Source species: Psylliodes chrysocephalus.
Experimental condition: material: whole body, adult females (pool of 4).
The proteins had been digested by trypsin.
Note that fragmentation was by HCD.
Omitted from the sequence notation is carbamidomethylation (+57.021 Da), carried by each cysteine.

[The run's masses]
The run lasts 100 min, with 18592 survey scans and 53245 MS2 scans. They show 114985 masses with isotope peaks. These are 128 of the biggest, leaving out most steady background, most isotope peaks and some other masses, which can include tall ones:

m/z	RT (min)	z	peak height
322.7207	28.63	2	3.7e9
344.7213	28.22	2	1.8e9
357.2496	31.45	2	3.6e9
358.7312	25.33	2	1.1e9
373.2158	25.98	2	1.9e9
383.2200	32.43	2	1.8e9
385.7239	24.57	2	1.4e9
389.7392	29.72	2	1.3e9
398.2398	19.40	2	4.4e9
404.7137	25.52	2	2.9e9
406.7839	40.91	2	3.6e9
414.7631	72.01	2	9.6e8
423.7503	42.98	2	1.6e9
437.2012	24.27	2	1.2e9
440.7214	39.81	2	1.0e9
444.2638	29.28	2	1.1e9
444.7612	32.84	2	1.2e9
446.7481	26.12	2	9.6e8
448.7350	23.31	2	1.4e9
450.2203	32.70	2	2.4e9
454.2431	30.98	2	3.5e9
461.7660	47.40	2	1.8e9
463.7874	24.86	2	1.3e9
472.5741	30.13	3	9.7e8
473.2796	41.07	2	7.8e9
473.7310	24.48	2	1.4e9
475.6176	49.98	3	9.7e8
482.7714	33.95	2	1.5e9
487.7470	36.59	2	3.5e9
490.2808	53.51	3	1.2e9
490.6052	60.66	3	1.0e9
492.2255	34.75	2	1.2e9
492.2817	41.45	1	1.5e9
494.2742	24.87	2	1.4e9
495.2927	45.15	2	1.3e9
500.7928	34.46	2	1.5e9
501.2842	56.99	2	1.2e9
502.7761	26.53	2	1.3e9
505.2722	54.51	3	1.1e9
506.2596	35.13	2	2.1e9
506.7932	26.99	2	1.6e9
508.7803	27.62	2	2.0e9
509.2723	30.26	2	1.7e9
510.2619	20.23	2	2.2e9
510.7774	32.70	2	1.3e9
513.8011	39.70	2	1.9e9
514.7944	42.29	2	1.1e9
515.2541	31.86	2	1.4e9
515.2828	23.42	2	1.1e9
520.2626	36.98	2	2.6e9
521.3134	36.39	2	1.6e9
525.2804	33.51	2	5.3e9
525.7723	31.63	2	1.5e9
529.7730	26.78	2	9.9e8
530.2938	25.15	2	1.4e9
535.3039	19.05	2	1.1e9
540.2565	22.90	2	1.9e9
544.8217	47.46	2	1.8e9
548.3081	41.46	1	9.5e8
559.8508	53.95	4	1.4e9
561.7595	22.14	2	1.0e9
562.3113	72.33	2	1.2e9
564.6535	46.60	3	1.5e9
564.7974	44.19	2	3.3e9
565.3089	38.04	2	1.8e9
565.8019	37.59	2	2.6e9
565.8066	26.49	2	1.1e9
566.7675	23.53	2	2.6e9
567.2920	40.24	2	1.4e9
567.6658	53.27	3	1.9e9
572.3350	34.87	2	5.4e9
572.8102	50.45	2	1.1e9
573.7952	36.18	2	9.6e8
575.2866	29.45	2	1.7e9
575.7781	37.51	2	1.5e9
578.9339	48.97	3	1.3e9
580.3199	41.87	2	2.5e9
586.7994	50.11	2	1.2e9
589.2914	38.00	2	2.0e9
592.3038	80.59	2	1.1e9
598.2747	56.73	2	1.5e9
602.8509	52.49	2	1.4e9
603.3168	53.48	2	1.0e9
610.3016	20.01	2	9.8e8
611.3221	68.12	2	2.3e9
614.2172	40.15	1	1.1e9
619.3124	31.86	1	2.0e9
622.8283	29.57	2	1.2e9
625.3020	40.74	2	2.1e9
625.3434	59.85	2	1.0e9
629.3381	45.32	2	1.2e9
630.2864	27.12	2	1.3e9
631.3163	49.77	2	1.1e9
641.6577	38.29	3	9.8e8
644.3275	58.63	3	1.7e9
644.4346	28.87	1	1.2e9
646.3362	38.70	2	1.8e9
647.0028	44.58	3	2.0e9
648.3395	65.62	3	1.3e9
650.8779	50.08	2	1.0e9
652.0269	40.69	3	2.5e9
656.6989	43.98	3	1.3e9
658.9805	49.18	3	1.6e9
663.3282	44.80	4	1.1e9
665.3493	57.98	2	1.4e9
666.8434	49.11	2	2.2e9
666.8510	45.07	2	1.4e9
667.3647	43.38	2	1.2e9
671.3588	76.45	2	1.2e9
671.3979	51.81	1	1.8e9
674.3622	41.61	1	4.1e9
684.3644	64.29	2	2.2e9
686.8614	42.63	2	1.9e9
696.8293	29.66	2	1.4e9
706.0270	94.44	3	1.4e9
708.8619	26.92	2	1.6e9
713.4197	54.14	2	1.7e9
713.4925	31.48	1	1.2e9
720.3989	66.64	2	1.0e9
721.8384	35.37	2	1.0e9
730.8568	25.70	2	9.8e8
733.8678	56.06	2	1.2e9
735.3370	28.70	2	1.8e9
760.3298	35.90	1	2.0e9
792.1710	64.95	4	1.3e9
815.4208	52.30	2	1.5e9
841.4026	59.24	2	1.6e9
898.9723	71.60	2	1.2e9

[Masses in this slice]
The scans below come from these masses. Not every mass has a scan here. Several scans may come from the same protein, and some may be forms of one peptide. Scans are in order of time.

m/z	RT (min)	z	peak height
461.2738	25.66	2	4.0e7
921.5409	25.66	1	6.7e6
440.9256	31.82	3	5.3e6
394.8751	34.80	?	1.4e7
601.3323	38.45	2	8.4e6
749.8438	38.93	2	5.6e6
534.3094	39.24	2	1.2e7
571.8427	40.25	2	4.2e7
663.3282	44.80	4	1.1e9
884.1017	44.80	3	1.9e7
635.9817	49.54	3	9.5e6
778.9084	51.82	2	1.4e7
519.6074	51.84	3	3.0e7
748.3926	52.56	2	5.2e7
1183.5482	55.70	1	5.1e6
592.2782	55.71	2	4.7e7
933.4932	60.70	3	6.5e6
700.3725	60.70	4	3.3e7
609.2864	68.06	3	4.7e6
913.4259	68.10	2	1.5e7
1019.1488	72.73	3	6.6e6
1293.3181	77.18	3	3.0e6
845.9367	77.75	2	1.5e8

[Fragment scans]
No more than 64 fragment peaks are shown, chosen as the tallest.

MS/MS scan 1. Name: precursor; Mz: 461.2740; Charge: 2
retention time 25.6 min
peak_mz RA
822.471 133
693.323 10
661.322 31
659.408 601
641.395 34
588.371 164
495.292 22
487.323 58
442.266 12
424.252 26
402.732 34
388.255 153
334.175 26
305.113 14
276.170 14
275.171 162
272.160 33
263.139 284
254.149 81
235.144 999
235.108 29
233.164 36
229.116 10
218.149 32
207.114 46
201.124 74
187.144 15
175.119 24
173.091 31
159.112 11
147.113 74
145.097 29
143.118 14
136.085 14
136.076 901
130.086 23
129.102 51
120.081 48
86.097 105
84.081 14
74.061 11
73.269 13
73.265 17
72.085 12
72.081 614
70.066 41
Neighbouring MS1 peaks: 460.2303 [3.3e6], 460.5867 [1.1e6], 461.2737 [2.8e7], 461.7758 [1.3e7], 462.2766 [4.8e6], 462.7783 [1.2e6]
Top hit: VYATVLGAK [confident]
Protein: Fatty acid synthase (PSYICH_LOCUS15116, A0A9P0DBQ1)
Assignments: immonium V (72.081); immonium T (74.061); immonium K-NH3 (84.081); immonium L/I (86.097); y1-H2O (129.102); y1-NH3 (130.086); immonium Y (136.076); int. AT-CO (145.097); y1 (147.113); int. AT (173.091); y2-NH3 (201.124); int. YA-CO (207.114); y2 (218.149); int. YA (235.108); a2 (235.144); int. ATV-H2O (254.149); b2 (263.139); int. ATV (272.160); y3 (275.171); b3 (334.175); y4 (388.255); y8-H2O²⁺ (402.732); y5 (487.323); y6 (588.371); y7-H2O (641.395); y7 (659.408); y8 (822.471)

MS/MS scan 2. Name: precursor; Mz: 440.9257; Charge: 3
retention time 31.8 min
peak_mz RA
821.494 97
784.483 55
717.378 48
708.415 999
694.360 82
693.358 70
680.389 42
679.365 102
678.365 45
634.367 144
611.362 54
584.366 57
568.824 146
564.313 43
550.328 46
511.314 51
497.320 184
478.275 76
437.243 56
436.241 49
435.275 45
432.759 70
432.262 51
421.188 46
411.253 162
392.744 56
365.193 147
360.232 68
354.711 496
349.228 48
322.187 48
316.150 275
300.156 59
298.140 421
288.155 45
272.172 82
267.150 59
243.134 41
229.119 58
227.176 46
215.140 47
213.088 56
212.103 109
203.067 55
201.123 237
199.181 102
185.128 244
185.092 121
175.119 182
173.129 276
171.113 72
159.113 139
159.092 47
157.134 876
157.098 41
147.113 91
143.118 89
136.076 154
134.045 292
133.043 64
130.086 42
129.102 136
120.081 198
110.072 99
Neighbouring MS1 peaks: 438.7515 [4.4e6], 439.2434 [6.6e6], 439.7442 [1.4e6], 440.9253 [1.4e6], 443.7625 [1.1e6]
Top hit: ALDSIIPNPKPR [confident]
Protein: Fatty acid synthase (PSYICH_LOCUS15116, A0A9P0DBQ1)
Assignments: a2 (157.134); int. SI-CO (173.129); y1 (175.119); b2 (185.128); int. II-CO (199.181); int. SI (201.123); int. DS (203.067); int. PN (212.103); int. II (227.176); int. LD (229.119); y2 (272.172); int. LDS-H2O (298.140); b3 (300.156); int. LDS (316.150); y6²⁺ (354.711); y7²⁺ (411.253); y4 (497.320); y9²⁺ (511.314); y10²⁺ (568.824); y5 (611.362); y6 (708.415); y7 (821.494)

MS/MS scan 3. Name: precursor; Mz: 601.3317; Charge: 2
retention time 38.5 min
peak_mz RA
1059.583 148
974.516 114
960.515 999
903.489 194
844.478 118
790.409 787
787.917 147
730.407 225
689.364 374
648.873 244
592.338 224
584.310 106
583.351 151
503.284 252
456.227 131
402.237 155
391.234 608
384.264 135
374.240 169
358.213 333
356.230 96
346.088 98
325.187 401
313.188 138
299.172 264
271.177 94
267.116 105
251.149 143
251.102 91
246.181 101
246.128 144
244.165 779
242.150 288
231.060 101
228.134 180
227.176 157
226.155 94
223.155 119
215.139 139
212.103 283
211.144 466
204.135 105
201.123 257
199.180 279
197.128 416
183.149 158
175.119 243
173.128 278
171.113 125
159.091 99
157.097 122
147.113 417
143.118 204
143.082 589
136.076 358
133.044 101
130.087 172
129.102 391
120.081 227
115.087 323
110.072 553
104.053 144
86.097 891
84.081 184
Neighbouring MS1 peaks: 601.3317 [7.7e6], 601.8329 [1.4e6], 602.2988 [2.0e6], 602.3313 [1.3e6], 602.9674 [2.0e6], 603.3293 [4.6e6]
Top hit: AAVGLTWEQVK [confident]
Protein: Fatty acid synthase (PSYICH_LOCUS15116, A0A9P0DBQ1)
Assignments: immonium K-NH3 (84.081); immonium L/I (86.097); a2 (115.087); y1-H2O (129.102); y1-NH3 (130.087); b2 (143.082); y1 (147.113); immonium W (159.091); int. AVG (228.134); b3 (242.150); y2 (246.181); a4 (271.177); b4 (299.172); y3-H2O (356.230); y3 (374.240); y4 (503.284); y5 (689.364); y6 (790.409); y7 (903.489); y8 (960.515); y9 (1059.583)

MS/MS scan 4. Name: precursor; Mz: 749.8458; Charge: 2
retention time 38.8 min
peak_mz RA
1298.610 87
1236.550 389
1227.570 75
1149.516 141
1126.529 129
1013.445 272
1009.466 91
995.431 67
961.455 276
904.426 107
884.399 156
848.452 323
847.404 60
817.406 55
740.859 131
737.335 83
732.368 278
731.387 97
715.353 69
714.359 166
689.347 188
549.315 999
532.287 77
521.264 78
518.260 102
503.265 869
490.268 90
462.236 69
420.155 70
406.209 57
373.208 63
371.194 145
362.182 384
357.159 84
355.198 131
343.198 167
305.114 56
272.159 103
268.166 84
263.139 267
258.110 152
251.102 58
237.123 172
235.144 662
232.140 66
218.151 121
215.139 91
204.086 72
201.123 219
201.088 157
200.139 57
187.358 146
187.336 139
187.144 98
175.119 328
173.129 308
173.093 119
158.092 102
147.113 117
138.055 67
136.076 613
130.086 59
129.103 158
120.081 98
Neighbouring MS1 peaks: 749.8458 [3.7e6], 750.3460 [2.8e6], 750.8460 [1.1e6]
Top hit: VYSGMGSQWPGMAK [confident]
Protein: Fatty acid synthase (PSYICH_LOCUS15116, A0A9P0DBQ1)
Assignments: y1-H2O (129.103); y1-NH3 (130.086); immonium Y (136.076); y1 (147.113); y2-H2O (200.139); y2-NH3 (201.123); y2 (218.151); a2 (235.144); b2 (263.139); int. PGMA (357.159); y4 (406.209); y5 (503.265); y6 (689.347); y7 (817.406); y8 (904.426); y9 (961.455); y11 (1149.516); y12 (1236.550)

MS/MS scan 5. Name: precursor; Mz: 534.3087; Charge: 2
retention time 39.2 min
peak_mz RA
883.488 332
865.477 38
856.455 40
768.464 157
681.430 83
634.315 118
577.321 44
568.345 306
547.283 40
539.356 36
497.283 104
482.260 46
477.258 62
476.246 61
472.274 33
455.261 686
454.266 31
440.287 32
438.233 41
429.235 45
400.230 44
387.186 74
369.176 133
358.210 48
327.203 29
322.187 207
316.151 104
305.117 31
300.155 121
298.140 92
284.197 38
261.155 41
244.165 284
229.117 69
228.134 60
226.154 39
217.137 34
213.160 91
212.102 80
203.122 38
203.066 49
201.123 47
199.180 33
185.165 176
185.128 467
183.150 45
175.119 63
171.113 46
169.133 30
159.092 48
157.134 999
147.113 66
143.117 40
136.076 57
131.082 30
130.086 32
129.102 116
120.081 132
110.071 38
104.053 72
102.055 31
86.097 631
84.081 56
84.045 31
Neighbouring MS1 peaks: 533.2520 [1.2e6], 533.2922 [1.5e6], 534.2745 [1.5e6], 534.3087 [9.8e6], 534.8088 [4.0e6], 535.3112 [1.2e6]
Against scan 2, the neutral mass is about 253.15 Da lighter. Recurring here: that scan's b2 and b3. Moved by the same mass: scan 2's y4 to 244.165 (y2 here), y5 to 358.210 (y3 here), y6 to 455.261 (y4 here), y7 to 568.345 (y5 here).
Top hit: ALDSIIPNPK [confident]
Protein: Fatty acid synthase (PSYICH_LOCUS15116, A0A9P0DBQ1)
Assignments: immonium K-NH3 (84.081); immonium L/I (86.097); y1-H2O (129.102); y1-NH3 (130.086); y1 (147.113); a2 (157.134); b2 (185.128); int. SI (201.123); int. DS (203.066); int. PN (212.102); y2-H2O (226.154); int. LD (229.117); y2 (244.165); int. LDS-H2O (298.140); b3 (300.155); int. LDS (316.151); y3 (358.210); b4-H2O (369.176); b4 (387.186); int. LDSI (429.235); y4-NH3 (438.233); y4 (455.261); b5-H2O (482.260); y5 (568.345); y6 (681.430); y7 (768.464); y8-H2O (865.477); y8 (883.488)

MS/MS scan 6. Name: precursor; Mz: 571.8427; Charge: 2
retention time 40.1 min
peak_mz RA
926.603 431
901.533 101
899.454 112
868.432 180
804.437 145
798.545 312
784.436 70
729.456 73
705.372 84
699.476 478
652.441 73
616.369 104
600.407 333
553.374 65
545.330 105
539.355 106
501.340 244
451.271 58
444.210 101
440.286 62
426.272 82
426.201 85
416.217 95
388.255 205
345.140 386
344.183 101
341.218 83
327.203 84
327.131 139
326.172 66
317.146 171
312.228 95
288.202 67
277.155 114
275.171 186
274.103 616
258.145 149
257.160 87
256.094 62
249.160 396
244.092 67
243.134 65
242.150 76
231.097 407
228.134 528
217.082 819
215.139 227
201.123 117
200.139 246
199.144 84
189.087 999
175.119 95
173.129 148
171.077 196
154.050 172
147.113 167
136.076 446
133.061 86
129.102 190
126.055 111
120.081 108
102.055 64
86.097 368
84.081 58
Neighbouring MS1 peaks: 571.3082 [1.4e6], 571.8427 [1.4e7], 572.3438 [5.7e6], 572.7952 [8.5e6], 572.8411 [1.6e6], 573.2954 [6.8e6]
Top hit: SEGAVVVLLQK [confident]
Protein: Fatty acid synthase (PSYICH_LOCUS15116, A0A9P0DBQ1)
Assignments: immonium K-NH3 (84.081); immonium L/I (86.097); immonium E (102.055); y1-H2O (129.102); y1 (147.113); a2 (189.087); int. VV (199.144); b2 (217.082); int. GAV (228.134); int. LQ (242.150); b3-H2O (256.094); y2-H2O (257.160); y2-NH3 (258.145); b3 (274.103); y2 (275.171); int. VVL (312.228); a4 (317.146); b4-H2O (327.131); int. GAVV (327.203); b4 (345.140); y3 (388.255); a5 (416.217); b5-H2O (426.201); b5 (444.210); y4 (501.340); y5 (600.407); y6 (699.476); y7 (798.545); y9 (926.603)

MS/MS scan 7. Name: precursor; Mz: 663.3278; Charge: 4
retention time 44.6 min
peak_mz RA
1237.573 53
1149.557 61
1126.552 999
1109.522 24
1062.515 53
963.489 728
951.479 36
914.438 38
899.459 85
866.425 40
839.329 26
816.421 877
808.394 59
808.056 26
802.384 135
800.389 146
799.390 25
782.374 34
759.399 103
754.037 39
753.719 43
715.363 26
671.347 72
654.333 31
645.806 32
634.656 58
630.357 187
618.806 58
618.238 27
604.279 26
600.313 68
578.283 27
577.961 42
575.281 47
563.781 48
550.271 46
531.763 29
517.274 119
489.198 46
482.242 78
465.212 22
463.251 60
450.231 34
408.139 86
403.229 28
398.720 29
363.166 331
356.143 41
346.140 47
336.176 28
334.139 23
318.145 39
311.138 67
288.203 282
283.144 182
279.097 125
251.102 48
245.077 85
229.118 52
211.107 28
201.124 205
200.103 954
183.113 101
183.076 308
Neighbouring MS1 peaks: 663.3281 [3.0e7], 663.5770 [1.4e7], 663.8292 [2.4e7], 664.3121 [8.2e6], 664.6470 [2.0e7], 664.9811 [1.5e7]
Top hit: EVYDEIGIKPEEVSYVEAHGTGTK [confident]
Protein: Fatty acid synthase (PSYICH_LOCUS15116, A0A9P0DBQ1)
Assignments: a2 (201.124); b2-H2O (211.107); b2 (229.118); y7²⁺ (336.176); y9²⁺ (450.231); y5 (463.251); b4-H2O (489.198); y10²⁺ (531.763); y11²⁺ (575.281); y16³⁺ (577.961); y6 (600.313); b5-H2O (618.238); y18³⁺ (634.656); y7-NH3 (654.333); y7 (671.347); y20³⁺ (715.363); y21³⁺ (753.719); y8-H2O (782.374); y8 (800.389); y15²⁺ (802.384); y22³⁺ (808.056); y22³⁺ isotope (808.394); y16²⁺ (866.425); y9 (899.459); y18²⁺ (951.479); y10 (1062.515); y11 (1149.557)

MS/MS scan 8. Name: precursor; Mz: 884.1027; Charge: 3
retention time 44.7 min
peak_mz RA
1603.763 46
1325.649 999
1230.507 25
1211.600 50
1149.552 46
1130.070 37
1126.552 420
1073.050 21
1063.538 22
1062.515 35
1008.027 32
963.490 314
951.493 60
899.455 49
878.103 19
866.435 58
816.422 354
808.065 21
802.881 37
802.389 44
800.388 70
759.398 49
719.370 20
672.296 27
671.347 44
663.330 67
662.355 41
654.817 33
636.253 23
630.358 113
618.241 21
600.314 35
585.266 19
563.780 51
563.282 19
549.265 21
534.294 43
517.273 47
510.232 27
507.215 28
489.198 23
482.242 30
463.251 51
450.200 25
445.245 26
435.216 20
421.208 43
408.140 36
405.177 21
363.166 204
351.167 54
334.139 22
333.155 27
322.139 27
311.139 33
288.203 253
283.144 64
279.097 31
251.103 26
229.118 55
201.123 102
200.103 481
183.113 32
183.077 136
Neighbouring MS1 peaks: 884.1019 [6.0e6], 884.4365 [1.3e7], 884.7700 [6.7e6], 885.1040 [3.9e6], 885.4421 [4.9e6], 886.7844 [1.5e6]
The same neutral mass as scan 7, at another charge and at about the same time. Recurring here: scan 7's y8, y9, y10, y11, y15²⁺, y16²⁺, y18²⁺ and y22³⁺.
Top hit: EVYDEIGIKPEEVSYVEAHGTGTK [confident]
Protein: Fatty acid synthase (PSYICH_LOCUS15116, A0A9P0DBQ1)
Assignments: a2 (201.123); b2 (229.118); y5-H2O (445.245); y5 (463.251); b4-H2O (489.198); b4 (507.215); y6 (600.314); b5-H2O (618.241); b5 (636.253); y7 (671.347); y8 (800.388); y15²⁺ (802.389); y22³⁺ (808.065); y16²⁺ (866.435); parent-H2O³⁺ (878.103); y9 (899.455); y18²⁺ (951.493); y19²⁺ (1008.027); y10 (1062.515); y20-H2O²⁺ (1063.538); y21²⁺ (1130.070); y11 (1149.552); y22²⁺ (1211.600); parent²⁺ (1325.649); y15 (1603.763)

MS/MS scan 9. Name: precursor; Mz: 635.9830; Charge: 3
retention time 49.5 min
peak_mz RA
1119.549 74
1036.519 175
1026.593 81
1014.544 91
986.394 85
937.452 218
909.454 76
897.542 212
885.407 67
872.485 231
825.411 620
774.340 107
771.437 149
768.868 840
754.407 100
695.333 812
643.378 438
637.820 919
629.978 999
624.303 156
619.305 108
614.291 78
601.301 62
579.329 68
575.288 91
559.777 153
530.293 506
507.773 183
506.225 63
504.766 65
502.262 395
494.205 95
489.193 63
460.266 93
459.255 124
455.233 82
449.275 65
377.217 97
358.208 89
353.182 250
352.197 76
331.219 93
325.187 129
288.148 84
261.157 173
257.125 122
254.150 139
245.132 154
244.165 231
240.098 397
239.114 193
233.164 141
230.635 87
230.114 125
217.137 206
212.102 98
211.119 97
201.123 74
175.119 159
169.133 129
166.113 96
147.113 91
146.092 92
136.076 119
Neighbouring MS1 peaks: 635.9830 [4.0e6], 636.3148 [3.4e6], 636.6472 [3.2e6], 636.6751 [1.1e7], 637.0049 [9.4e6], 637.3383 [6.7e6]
Top hit: QQLFDGVDLVTDDERR [confident]
Protein: Fatty acid synthase (PSYICH_LOCUS15116, A0A9P0DBQ1)
Assignments: y2²⁺ (166.113); y1 (175.119); int. VT (201.123); y3²⁺ (230.635); b2-H2O (239.114); b2-NH3 (240.098); b2 (257.125); y4²⁺ (288.148); y2 (331.219); b3-H2O (352.197); b3-NH3 (353.182); y3 (460.266); y8²⁺ (502.262); y9²⁺ (559.777); y4 (575.288); b5-H2O (614.291); parent-H2O³⁺ (629.978); y11²⁺ (637.820); y12²⁺ (695.333); y13²⁺ (768.868); y6-NH3 (774.340); y14²⁺ (825.411); b8-H2O (885.407)

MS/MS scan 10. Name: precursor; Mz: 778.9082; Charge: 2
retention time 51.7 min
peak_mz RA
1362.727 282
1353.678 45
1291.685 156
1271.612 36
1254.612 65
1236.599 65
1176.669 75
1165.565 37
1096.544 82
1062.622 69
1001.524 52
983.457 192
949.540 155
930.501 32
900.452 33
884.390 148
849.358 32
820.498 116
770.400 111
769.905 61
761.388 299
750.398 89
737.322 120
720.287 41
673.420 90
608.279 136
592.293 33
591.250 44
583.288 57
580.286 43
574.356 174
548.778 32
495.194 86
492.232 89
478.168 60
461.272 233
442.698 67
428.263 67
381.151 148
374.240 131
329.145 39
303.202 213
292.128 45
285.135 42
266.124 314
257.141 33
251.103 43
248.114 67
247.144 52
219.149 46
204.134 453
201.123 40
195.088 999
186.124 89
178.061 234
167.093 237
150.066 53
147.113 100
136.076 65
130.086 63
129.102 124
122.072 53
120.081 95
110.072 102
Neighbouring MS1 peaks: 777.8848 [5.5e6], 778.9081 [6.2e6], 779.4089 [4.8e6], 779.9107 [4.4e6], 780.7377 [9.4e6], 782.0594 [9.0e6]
Top hit: GHADNLEFVLSAVGK [confident]
Protein: Fatty acid synthase (PSYICH_LOCUS15116, A0A9P0DBQ1)
Assignments: immonium H (110.072); immonium F (120.081); y1-H2O (129.102); y1-NH3 (130.086); y1 (147.113); a2 (167.093); y2-H2O (186.124); b2 (195.088); int. LS (201.123); y2 (204.134); int. FV-CO (219.149); int. FV (247.144); b3-H2O (248.114); b3 (266.124); y3 (303.202); y4 (374.240); b4 (381.151); b8²⁺ (442.698); y5 (461.272); b5-NH3 (478.168); b9²⁺ (492.232); b5 (495.194); b10²⁺ (548.778); y6 (574.356); a6 (580.286); b11-H2O²⁺ (583.288); b6-NH3 (591.250); b11²⁺ (592.293); b6 (608.279); y7 (673.420); b7 (737.322); y14²⁺ (750.398); parent-H2O²⁺ (769.905); parent-NH3²⁺ (770.400); y8 (820.498); b8 (884.390); y9 (949.540); b9 (983.457); y10 (1062.622); b10 (1096.544); b11-H2O (1165.565); y11 (1176.669); b12-H2O (1236.599); b12 (1254.612); y12 (1291.685); b13 (1353.678); y13 (1362.727)

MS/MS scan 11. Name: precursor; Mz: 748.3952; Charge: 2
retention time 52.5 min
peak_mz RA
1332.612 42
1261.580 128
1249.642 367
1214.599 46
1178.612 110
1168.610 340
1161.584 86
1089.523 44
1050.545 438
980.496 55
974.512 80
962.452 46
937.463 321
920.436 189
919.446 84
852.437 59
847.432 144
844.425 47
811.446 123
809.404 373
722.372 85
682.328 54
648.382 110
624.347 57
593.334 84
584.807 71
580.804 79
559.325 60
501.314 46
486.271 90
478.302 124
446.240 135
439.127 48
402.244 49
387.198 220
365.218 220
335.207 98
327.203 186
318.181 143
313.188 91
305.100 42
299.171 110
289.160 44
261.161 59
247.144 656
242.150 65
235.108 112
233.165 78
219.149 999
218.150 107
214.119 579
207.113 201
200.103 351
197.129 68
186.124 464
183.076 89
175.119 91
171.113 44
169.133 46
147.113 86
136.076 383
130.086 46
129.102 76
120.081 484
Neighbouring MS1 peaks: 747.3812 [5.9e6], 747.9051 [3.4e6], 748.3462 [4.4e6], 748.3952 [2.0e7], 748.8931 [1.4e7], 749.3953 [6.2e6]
Top hit: FVAQLQSEDIFAK [confident]
Protein: Fatty acid synthase (PSYICH_LOCUS15116, A0A9P0DBQ1)
Assignments: immonium F (120.081); y1-H2O (129.102); y1-NH3 (130.086); y1 (147.113); int. VA (171.113); int. AQ (200.103); y2 (218.150); a2 (219.149); int. IF-CO (233.165); int. QL (242.150); b2 (247.144); int. IF (261.161); int. VAQ (299.171); int. AQL (313.188); b3 (318.181); y3 (365.218); b4 (446.240); y4 (478.302); b5 (559.325); y10-H2O²⁺ (580.804); y5 (593.334); y6 (722.372); y7 (809.404); y8-H2O (919.446); y8-NH3 (920.436); y8 (937.463); y9 (1050.545); y10-NH3 (1161.584); y10 (1178.612); y11 (1249.642)
Further peaks fit a co-eluting peptide: YAGDDYYFVINR (2+), giving y1 (175.119); b2 (235.108); y2 (289.160); y3 (402.244); y4 (501.314); y5 (648.382); y6 (811.446); y7 (974.512); y10 (1261.580)

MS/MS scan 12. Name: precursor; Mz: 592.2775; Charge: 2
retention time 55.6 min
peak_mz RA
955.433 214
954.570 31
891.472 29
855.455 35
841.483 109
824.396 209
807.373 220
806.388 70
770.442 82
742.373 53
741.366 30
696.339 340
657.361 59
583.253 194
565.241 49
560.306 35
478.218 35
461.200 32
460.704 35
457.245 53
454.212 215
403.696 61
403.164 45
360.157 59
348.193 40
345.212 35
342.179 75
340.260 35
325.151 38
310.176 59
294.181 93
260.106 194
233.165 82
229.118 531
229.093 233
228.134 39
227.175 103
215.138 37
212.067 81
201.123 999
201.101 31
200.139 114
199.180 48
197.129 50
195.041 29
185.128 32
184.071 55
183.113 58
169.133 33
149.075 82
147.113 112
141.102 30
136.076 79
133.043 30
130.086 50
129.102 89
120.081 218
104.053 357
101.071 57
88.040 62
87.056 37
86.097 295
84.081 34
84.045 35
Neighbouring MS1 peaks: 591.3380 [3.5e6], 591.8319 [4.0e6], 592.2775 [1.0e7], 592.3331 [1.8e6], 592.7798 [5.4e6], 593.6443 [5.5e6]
Top hit: DLMQLECFK [confident]
Protein: Fatty acid synthase (PSYICH_LOCUS15116, A0A9P0DBQ1)
Assignments: immonium E-H2O (84.045); immonium K-NH3 (84.081); immonium L/I (86.097); a1 (88.040); immonium Q (101.071); immonium M (104.053); immonium F (120.081); y1-H2O (129.102); y1-NH3 (130.086); immonium C(cam) (133.043); y1 (147.113); a2 (201.123); b2 (229.118); int. MQ (260.106); y2 (294.181); b3 (360.157); int. LEC (403.164); y6-H2O²⁺ (403.696); y3 (454.212); y7²⁺ (478.218); y4-H2O (565.241); y4 (583.253); y5 (696.339); y6-H2O (806.388); y6-NH3 (807.373); y6 (824.396); y7 (955.433)

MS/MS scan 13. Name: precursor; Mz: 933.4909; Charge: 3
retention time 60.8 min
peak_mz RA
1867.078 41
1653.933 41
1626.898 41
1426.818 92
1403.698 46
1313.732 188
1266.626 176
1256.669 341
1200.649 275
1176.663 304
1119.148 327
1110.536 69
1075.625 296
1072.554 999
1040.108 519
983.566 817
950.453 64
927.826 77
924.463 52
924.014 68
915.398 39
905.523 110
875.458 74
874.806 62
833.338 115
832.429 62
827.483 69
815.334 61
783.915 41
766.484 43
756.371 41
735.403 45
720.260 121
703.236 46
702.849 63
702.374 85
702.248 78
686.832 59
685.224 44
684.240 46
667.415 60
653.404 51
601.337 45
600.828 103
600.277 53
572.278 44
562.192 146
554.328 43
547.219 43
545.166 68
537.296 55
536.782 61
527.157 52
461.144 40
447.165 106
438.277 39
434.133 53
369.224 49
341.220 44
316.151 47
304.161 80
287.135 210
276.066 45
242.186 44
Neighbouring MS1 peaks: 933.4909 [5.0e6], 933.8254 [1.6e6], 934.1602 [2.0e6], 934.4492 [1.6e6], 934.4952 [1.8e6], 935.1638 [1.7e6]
Top hit: TGQCDSAIVGGVNLLLKPTSSLQFHR [confident]
Protein: Fatty acid synthase (PSYICH_LOCUS15116, A0A9P0DBQ1)
Assignments: int. LK (242.186); int. CD (276.066); b3 (287.135); int. NLL (341.220); int. CDSA (434.133); b4 (447.165); int. GQCD (461.144); y9²⁺ (536.782); b5-NH3 (545.166); b5 (562.192); y10²⁺ (600.828); b7-H2O (702.248); b7-NH3 (703.236); b7 (720.260); b8-H2O (815.334); y14²⁺ (827.483); y16²⁺ (905.523); y18²⁺ (983.566); y19²⁺ (1040.108); y9 (1072.554); y20²⁺ (1075.625); y21²⁺ (1119.148); y22²⁺ (1176.663); y10 (1200.649); y23²⁺ (1256.669); y11 (1313.732); y12 (1426.818); y14 (1653.933)

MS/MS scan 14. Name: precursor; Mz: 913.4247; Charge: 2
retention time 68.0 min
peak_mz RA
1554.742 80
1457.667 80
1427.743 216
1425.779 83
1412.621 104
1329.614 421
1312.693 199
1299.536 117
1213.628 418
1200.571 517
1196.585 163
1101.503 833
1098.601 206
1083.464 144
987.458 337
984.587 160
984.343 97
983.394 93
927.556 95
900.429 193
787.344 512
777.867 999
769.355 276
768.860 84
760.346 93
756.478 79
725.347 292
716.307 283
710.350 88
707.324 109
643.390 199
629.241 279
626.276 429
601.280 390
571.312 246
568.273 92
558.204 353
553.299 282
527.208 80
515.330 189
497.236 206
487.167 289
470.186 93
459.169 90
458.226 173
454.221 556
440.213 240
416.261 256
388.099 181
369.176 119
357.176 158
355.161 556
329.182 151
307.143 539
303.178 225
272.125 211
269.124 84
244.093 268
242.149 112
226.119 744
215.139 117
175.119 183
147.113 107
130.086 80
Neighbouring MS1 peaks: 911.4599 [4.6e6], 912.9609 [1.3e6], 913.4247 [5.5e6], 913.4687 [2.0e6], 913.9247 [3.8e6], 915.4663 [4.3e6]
Top hit: VGDPQEVNSIADFFCK [confident]
Protein: Fatty acid synthase (PSYICH_LOCUS15116, A0A9P0DBQ1)
Assignments: y1-NH3 (130.086); y1 (147.113); int. PQ (226.119); b3 (272.125); y2 (307.143); int. PQE (355.161); int. QEV (357.176); b4 (369.176); int. DPQE (470.186); b5 (497.236); int. PQEVN (568.273); y4 (601.280); b6 (626.276); y5 (716.307); b7 (725.347); y13-H2O²⁺ (768.860); y13-NH3²⁺ (769.355); y13²⁺ (777.867); y6 (787.344); y7 (900.429); y8 (987.458); y9 (1101.503); y10 (1200.571); y11 (1329.614); y12 (1457.667)

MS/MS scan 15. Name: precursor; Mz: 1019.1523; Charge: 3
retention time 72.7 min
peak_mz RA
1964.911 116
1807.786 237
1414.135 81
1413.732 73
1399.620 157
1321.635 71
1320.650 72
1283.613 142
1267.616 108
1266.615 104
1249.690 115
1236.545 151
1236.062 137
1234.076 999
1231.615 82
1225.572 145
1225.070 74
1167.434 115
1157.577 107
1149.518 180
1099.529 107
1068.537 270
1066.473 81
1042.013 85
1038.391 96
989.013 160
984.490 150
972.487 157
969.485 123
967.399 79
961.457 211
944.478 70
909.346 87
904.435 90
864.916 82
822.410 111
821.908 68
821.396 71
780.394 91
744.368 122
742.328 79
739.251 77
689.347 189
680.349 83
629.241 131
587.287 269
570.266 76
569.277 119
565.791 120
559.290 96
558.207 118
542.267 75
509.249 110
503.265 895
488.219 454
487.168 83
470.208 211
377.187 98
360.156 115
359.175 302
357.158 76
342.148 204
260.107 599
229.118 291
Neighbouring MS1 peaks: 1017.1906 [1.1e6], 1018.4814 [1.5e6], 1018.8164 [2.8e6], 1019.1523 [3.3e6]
Top hit: EVMQVPGDDRPIAFVYSGMGSQWPGMAK selected as M+2 [fairly confident]
Protein: Fatty acid synthase (PSYICH_LOCUS15116, A0A9P0DBQ1)
Assignments: b2 (229.118); int. MQ (260.107); b3-H2O (342.148); int. PGMA (357.158); int. VMQ (359.175); b3 (360.156); b4-H2O (470.208); b4 (488.219); y5 (503.265); a5 (559.290); b5-H2O (569.277); b5 (587.287); y6 (689.347); y8 (904.435); y9 (961.457); y19²⁺ (1042.013); y20²⁺ (1099.529); y11 (1149.518); y23-H2O²⁺ (1225.070); y23-NH3²⁺ (1225.572); y23²⁺ (1234.076); y12 (1236.545); y24²⁺ (1283.613); y13 (1399.620)

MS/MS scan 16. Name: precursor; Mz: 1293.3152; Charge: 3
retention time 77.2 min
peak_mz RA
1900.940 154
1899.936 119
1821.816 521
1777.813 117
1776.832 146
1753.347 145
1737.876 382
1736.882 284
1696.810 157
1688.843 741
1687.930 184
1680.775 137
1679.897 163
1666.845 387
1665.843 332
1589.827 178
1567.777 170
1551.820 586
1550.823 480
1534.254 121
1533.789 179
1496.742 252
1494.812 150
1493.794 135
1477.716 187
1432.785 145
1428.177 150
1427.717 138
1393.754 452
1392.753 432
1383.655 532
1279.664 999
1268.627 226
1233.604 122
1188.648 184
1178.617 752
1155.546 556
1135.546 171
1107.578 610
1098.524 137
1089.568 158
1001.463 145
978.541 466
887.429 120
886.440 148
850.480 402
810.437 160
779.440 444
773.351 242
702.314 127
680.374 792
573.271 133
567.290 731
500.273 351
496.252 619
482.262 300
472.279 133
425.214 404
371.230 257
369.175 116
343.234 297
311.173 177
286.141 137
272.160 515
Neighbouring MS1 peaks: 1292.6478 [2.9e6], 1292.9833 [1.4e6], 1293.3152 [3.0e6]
Top hit: TLGVEPNVIVGHSVGEVGCAYADGTLTAEQAVLAAYSR selected as M+3 [tentative]; alternatively TLGVEPN[Deamidated]VIVGHSVGEVGCAYADGTLTAEQAVLAAYSR selected as M+2 [tentative]
The extra dalton could be deamidation or an isotope peak.
Protein: Fatty acid synthase (PSYICH_LOCUS15116, A0A9P0DBQ1)
Assignments (best match): b3 (272.160); int. GVE (286.141); int. PNV (311.173); a4 (343.234); b4 (371.230); y3 (425.214); a5 (472.279); b5-H2O (482.262); y4 (496.252); b5 (500.273); y5 (567.290); y6 (680.374); y7 (779.440); b8 (810.437); y8 (850.480); y9 (978.541); y10-H2O (1089.568); y10 (1107.578); y22-NH3²⁺ (1135.546); y11 (1178.617); y12 (1279.664); y13 (1392.753); y13 isotope (1393.754); y14 (1493.794); y15-NH3 (1533.789); y15 (1550.823); y15 isotope (1551.820); y16 (1665.843); y16 isotope (1666.845); y17 (1736.882); y17 isotope (1737.876); y18 (1899.936); y18 isotope (1900.940)

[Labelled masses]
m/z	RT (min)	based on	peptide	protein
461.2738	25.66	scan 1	VYATVLGAK	Fatty acid synthase (A0A9P0DBQ1)
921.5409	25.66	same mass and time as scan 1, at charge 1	VYATVLGAK	Fatty acid synthase (A0A9P0DBQ1)
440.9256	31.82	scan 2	ALDSIIPNPKPR	Fatty acid synthase (A0A9P0DBQ1)
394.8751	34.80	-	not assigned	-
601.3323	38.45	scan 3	AAVGLTWEQVK	Fatty acid synthase (A0A9P0DBQ1)
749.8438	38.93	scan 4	VYSGMGSQWPGMAK	Fatty acid synthase (A0A9P0DBQ1)
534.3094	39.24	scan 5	ALDSIIPNPK	Fatty acid synthase (A0A9P0DBQ1)
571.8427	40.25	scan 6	SEGAVVVLLQK	Fatty acid synthase (A0A9P0DBQ1)
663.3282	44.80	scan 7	EVYDEIGIKPEEVSYVEAHGTGTK	Fatty acid synthase (A0A9P0DBQ1)
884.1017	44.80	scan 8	EVYDEIGIKPEEVSYVEAHGTGTK	Fatty acid synthase (A0A9P0DBQ1)
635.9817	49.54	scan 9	QQLFDGVDLVTDDERR	Fatty acid synthase (A0A9P0DBQ1)
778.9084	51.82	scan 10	GHADNLEFVLSAVGK	Fatty acid synthase (A0A9P0DBQ1)
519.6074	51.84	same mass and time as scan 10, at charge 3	GHADNLEFVLSAVGK	Fatty acid synthase (A0A9P0DBQ1)
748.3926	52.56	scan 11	FVAQLQSEDIFAK	Fatty acid synthase (A0A9P0DBQ1)
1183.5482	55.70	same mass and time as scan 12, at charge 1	DLMQLECFK	Fatty acid synthase (A0A9P0DBQ1)
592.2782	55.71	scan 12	DLMQLECFK	Fatty acid synthase (A0A9P0DBQ1)
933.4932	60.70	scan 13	TGQCDSAIVGGVNLLLKPTSSLQFHR	Fatty acid synthase (A0A9P0DBQ1)
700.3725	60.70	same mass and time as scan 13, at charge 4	TGQCDSAIVGGVNLLLKPTSSLQFHR	Fatty acid synthase (A0A9P0DBQ1)
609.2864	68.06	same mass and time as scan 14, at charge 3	VGDPQEVNSIADFFCK	Fatty acid synthase (A0A9P0DBQ1)
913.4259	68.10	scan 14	VGDPQEVNSIADFFCK	Fatty acid synthase (A0A9P0DBQ1)
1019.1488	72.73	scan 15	EVMQVPGDDRPIAFVYSGMGSQWPGMAK selected as M+2	Fatty acid synthase (A0A9P0DBQ1)
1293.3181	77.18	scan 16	TLGVEPNVIVGHSVGEVGCAYADGTLTAEQAVLAAYSR selected as M+3 (uncertain)	Fatty acid synthase (A0A9P0DBQ1)
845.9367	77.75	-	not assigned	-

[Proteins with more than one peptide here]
- Scans 1, 2, 3, 4, 5, 6, 7, 8, 9, 10, 11, 12, 13, 14, 15 and 16: 15 peptides of Fatty acid synthase (PSYICH_LOCUS15116, A0A9P0DBQ1). These scans cover residues 40-55, 193-218, 241-251, 258-266, 291-330, 495-531, 583-620, 635-645, 675-687, 711-722 and 802-816 of its 2380 residues.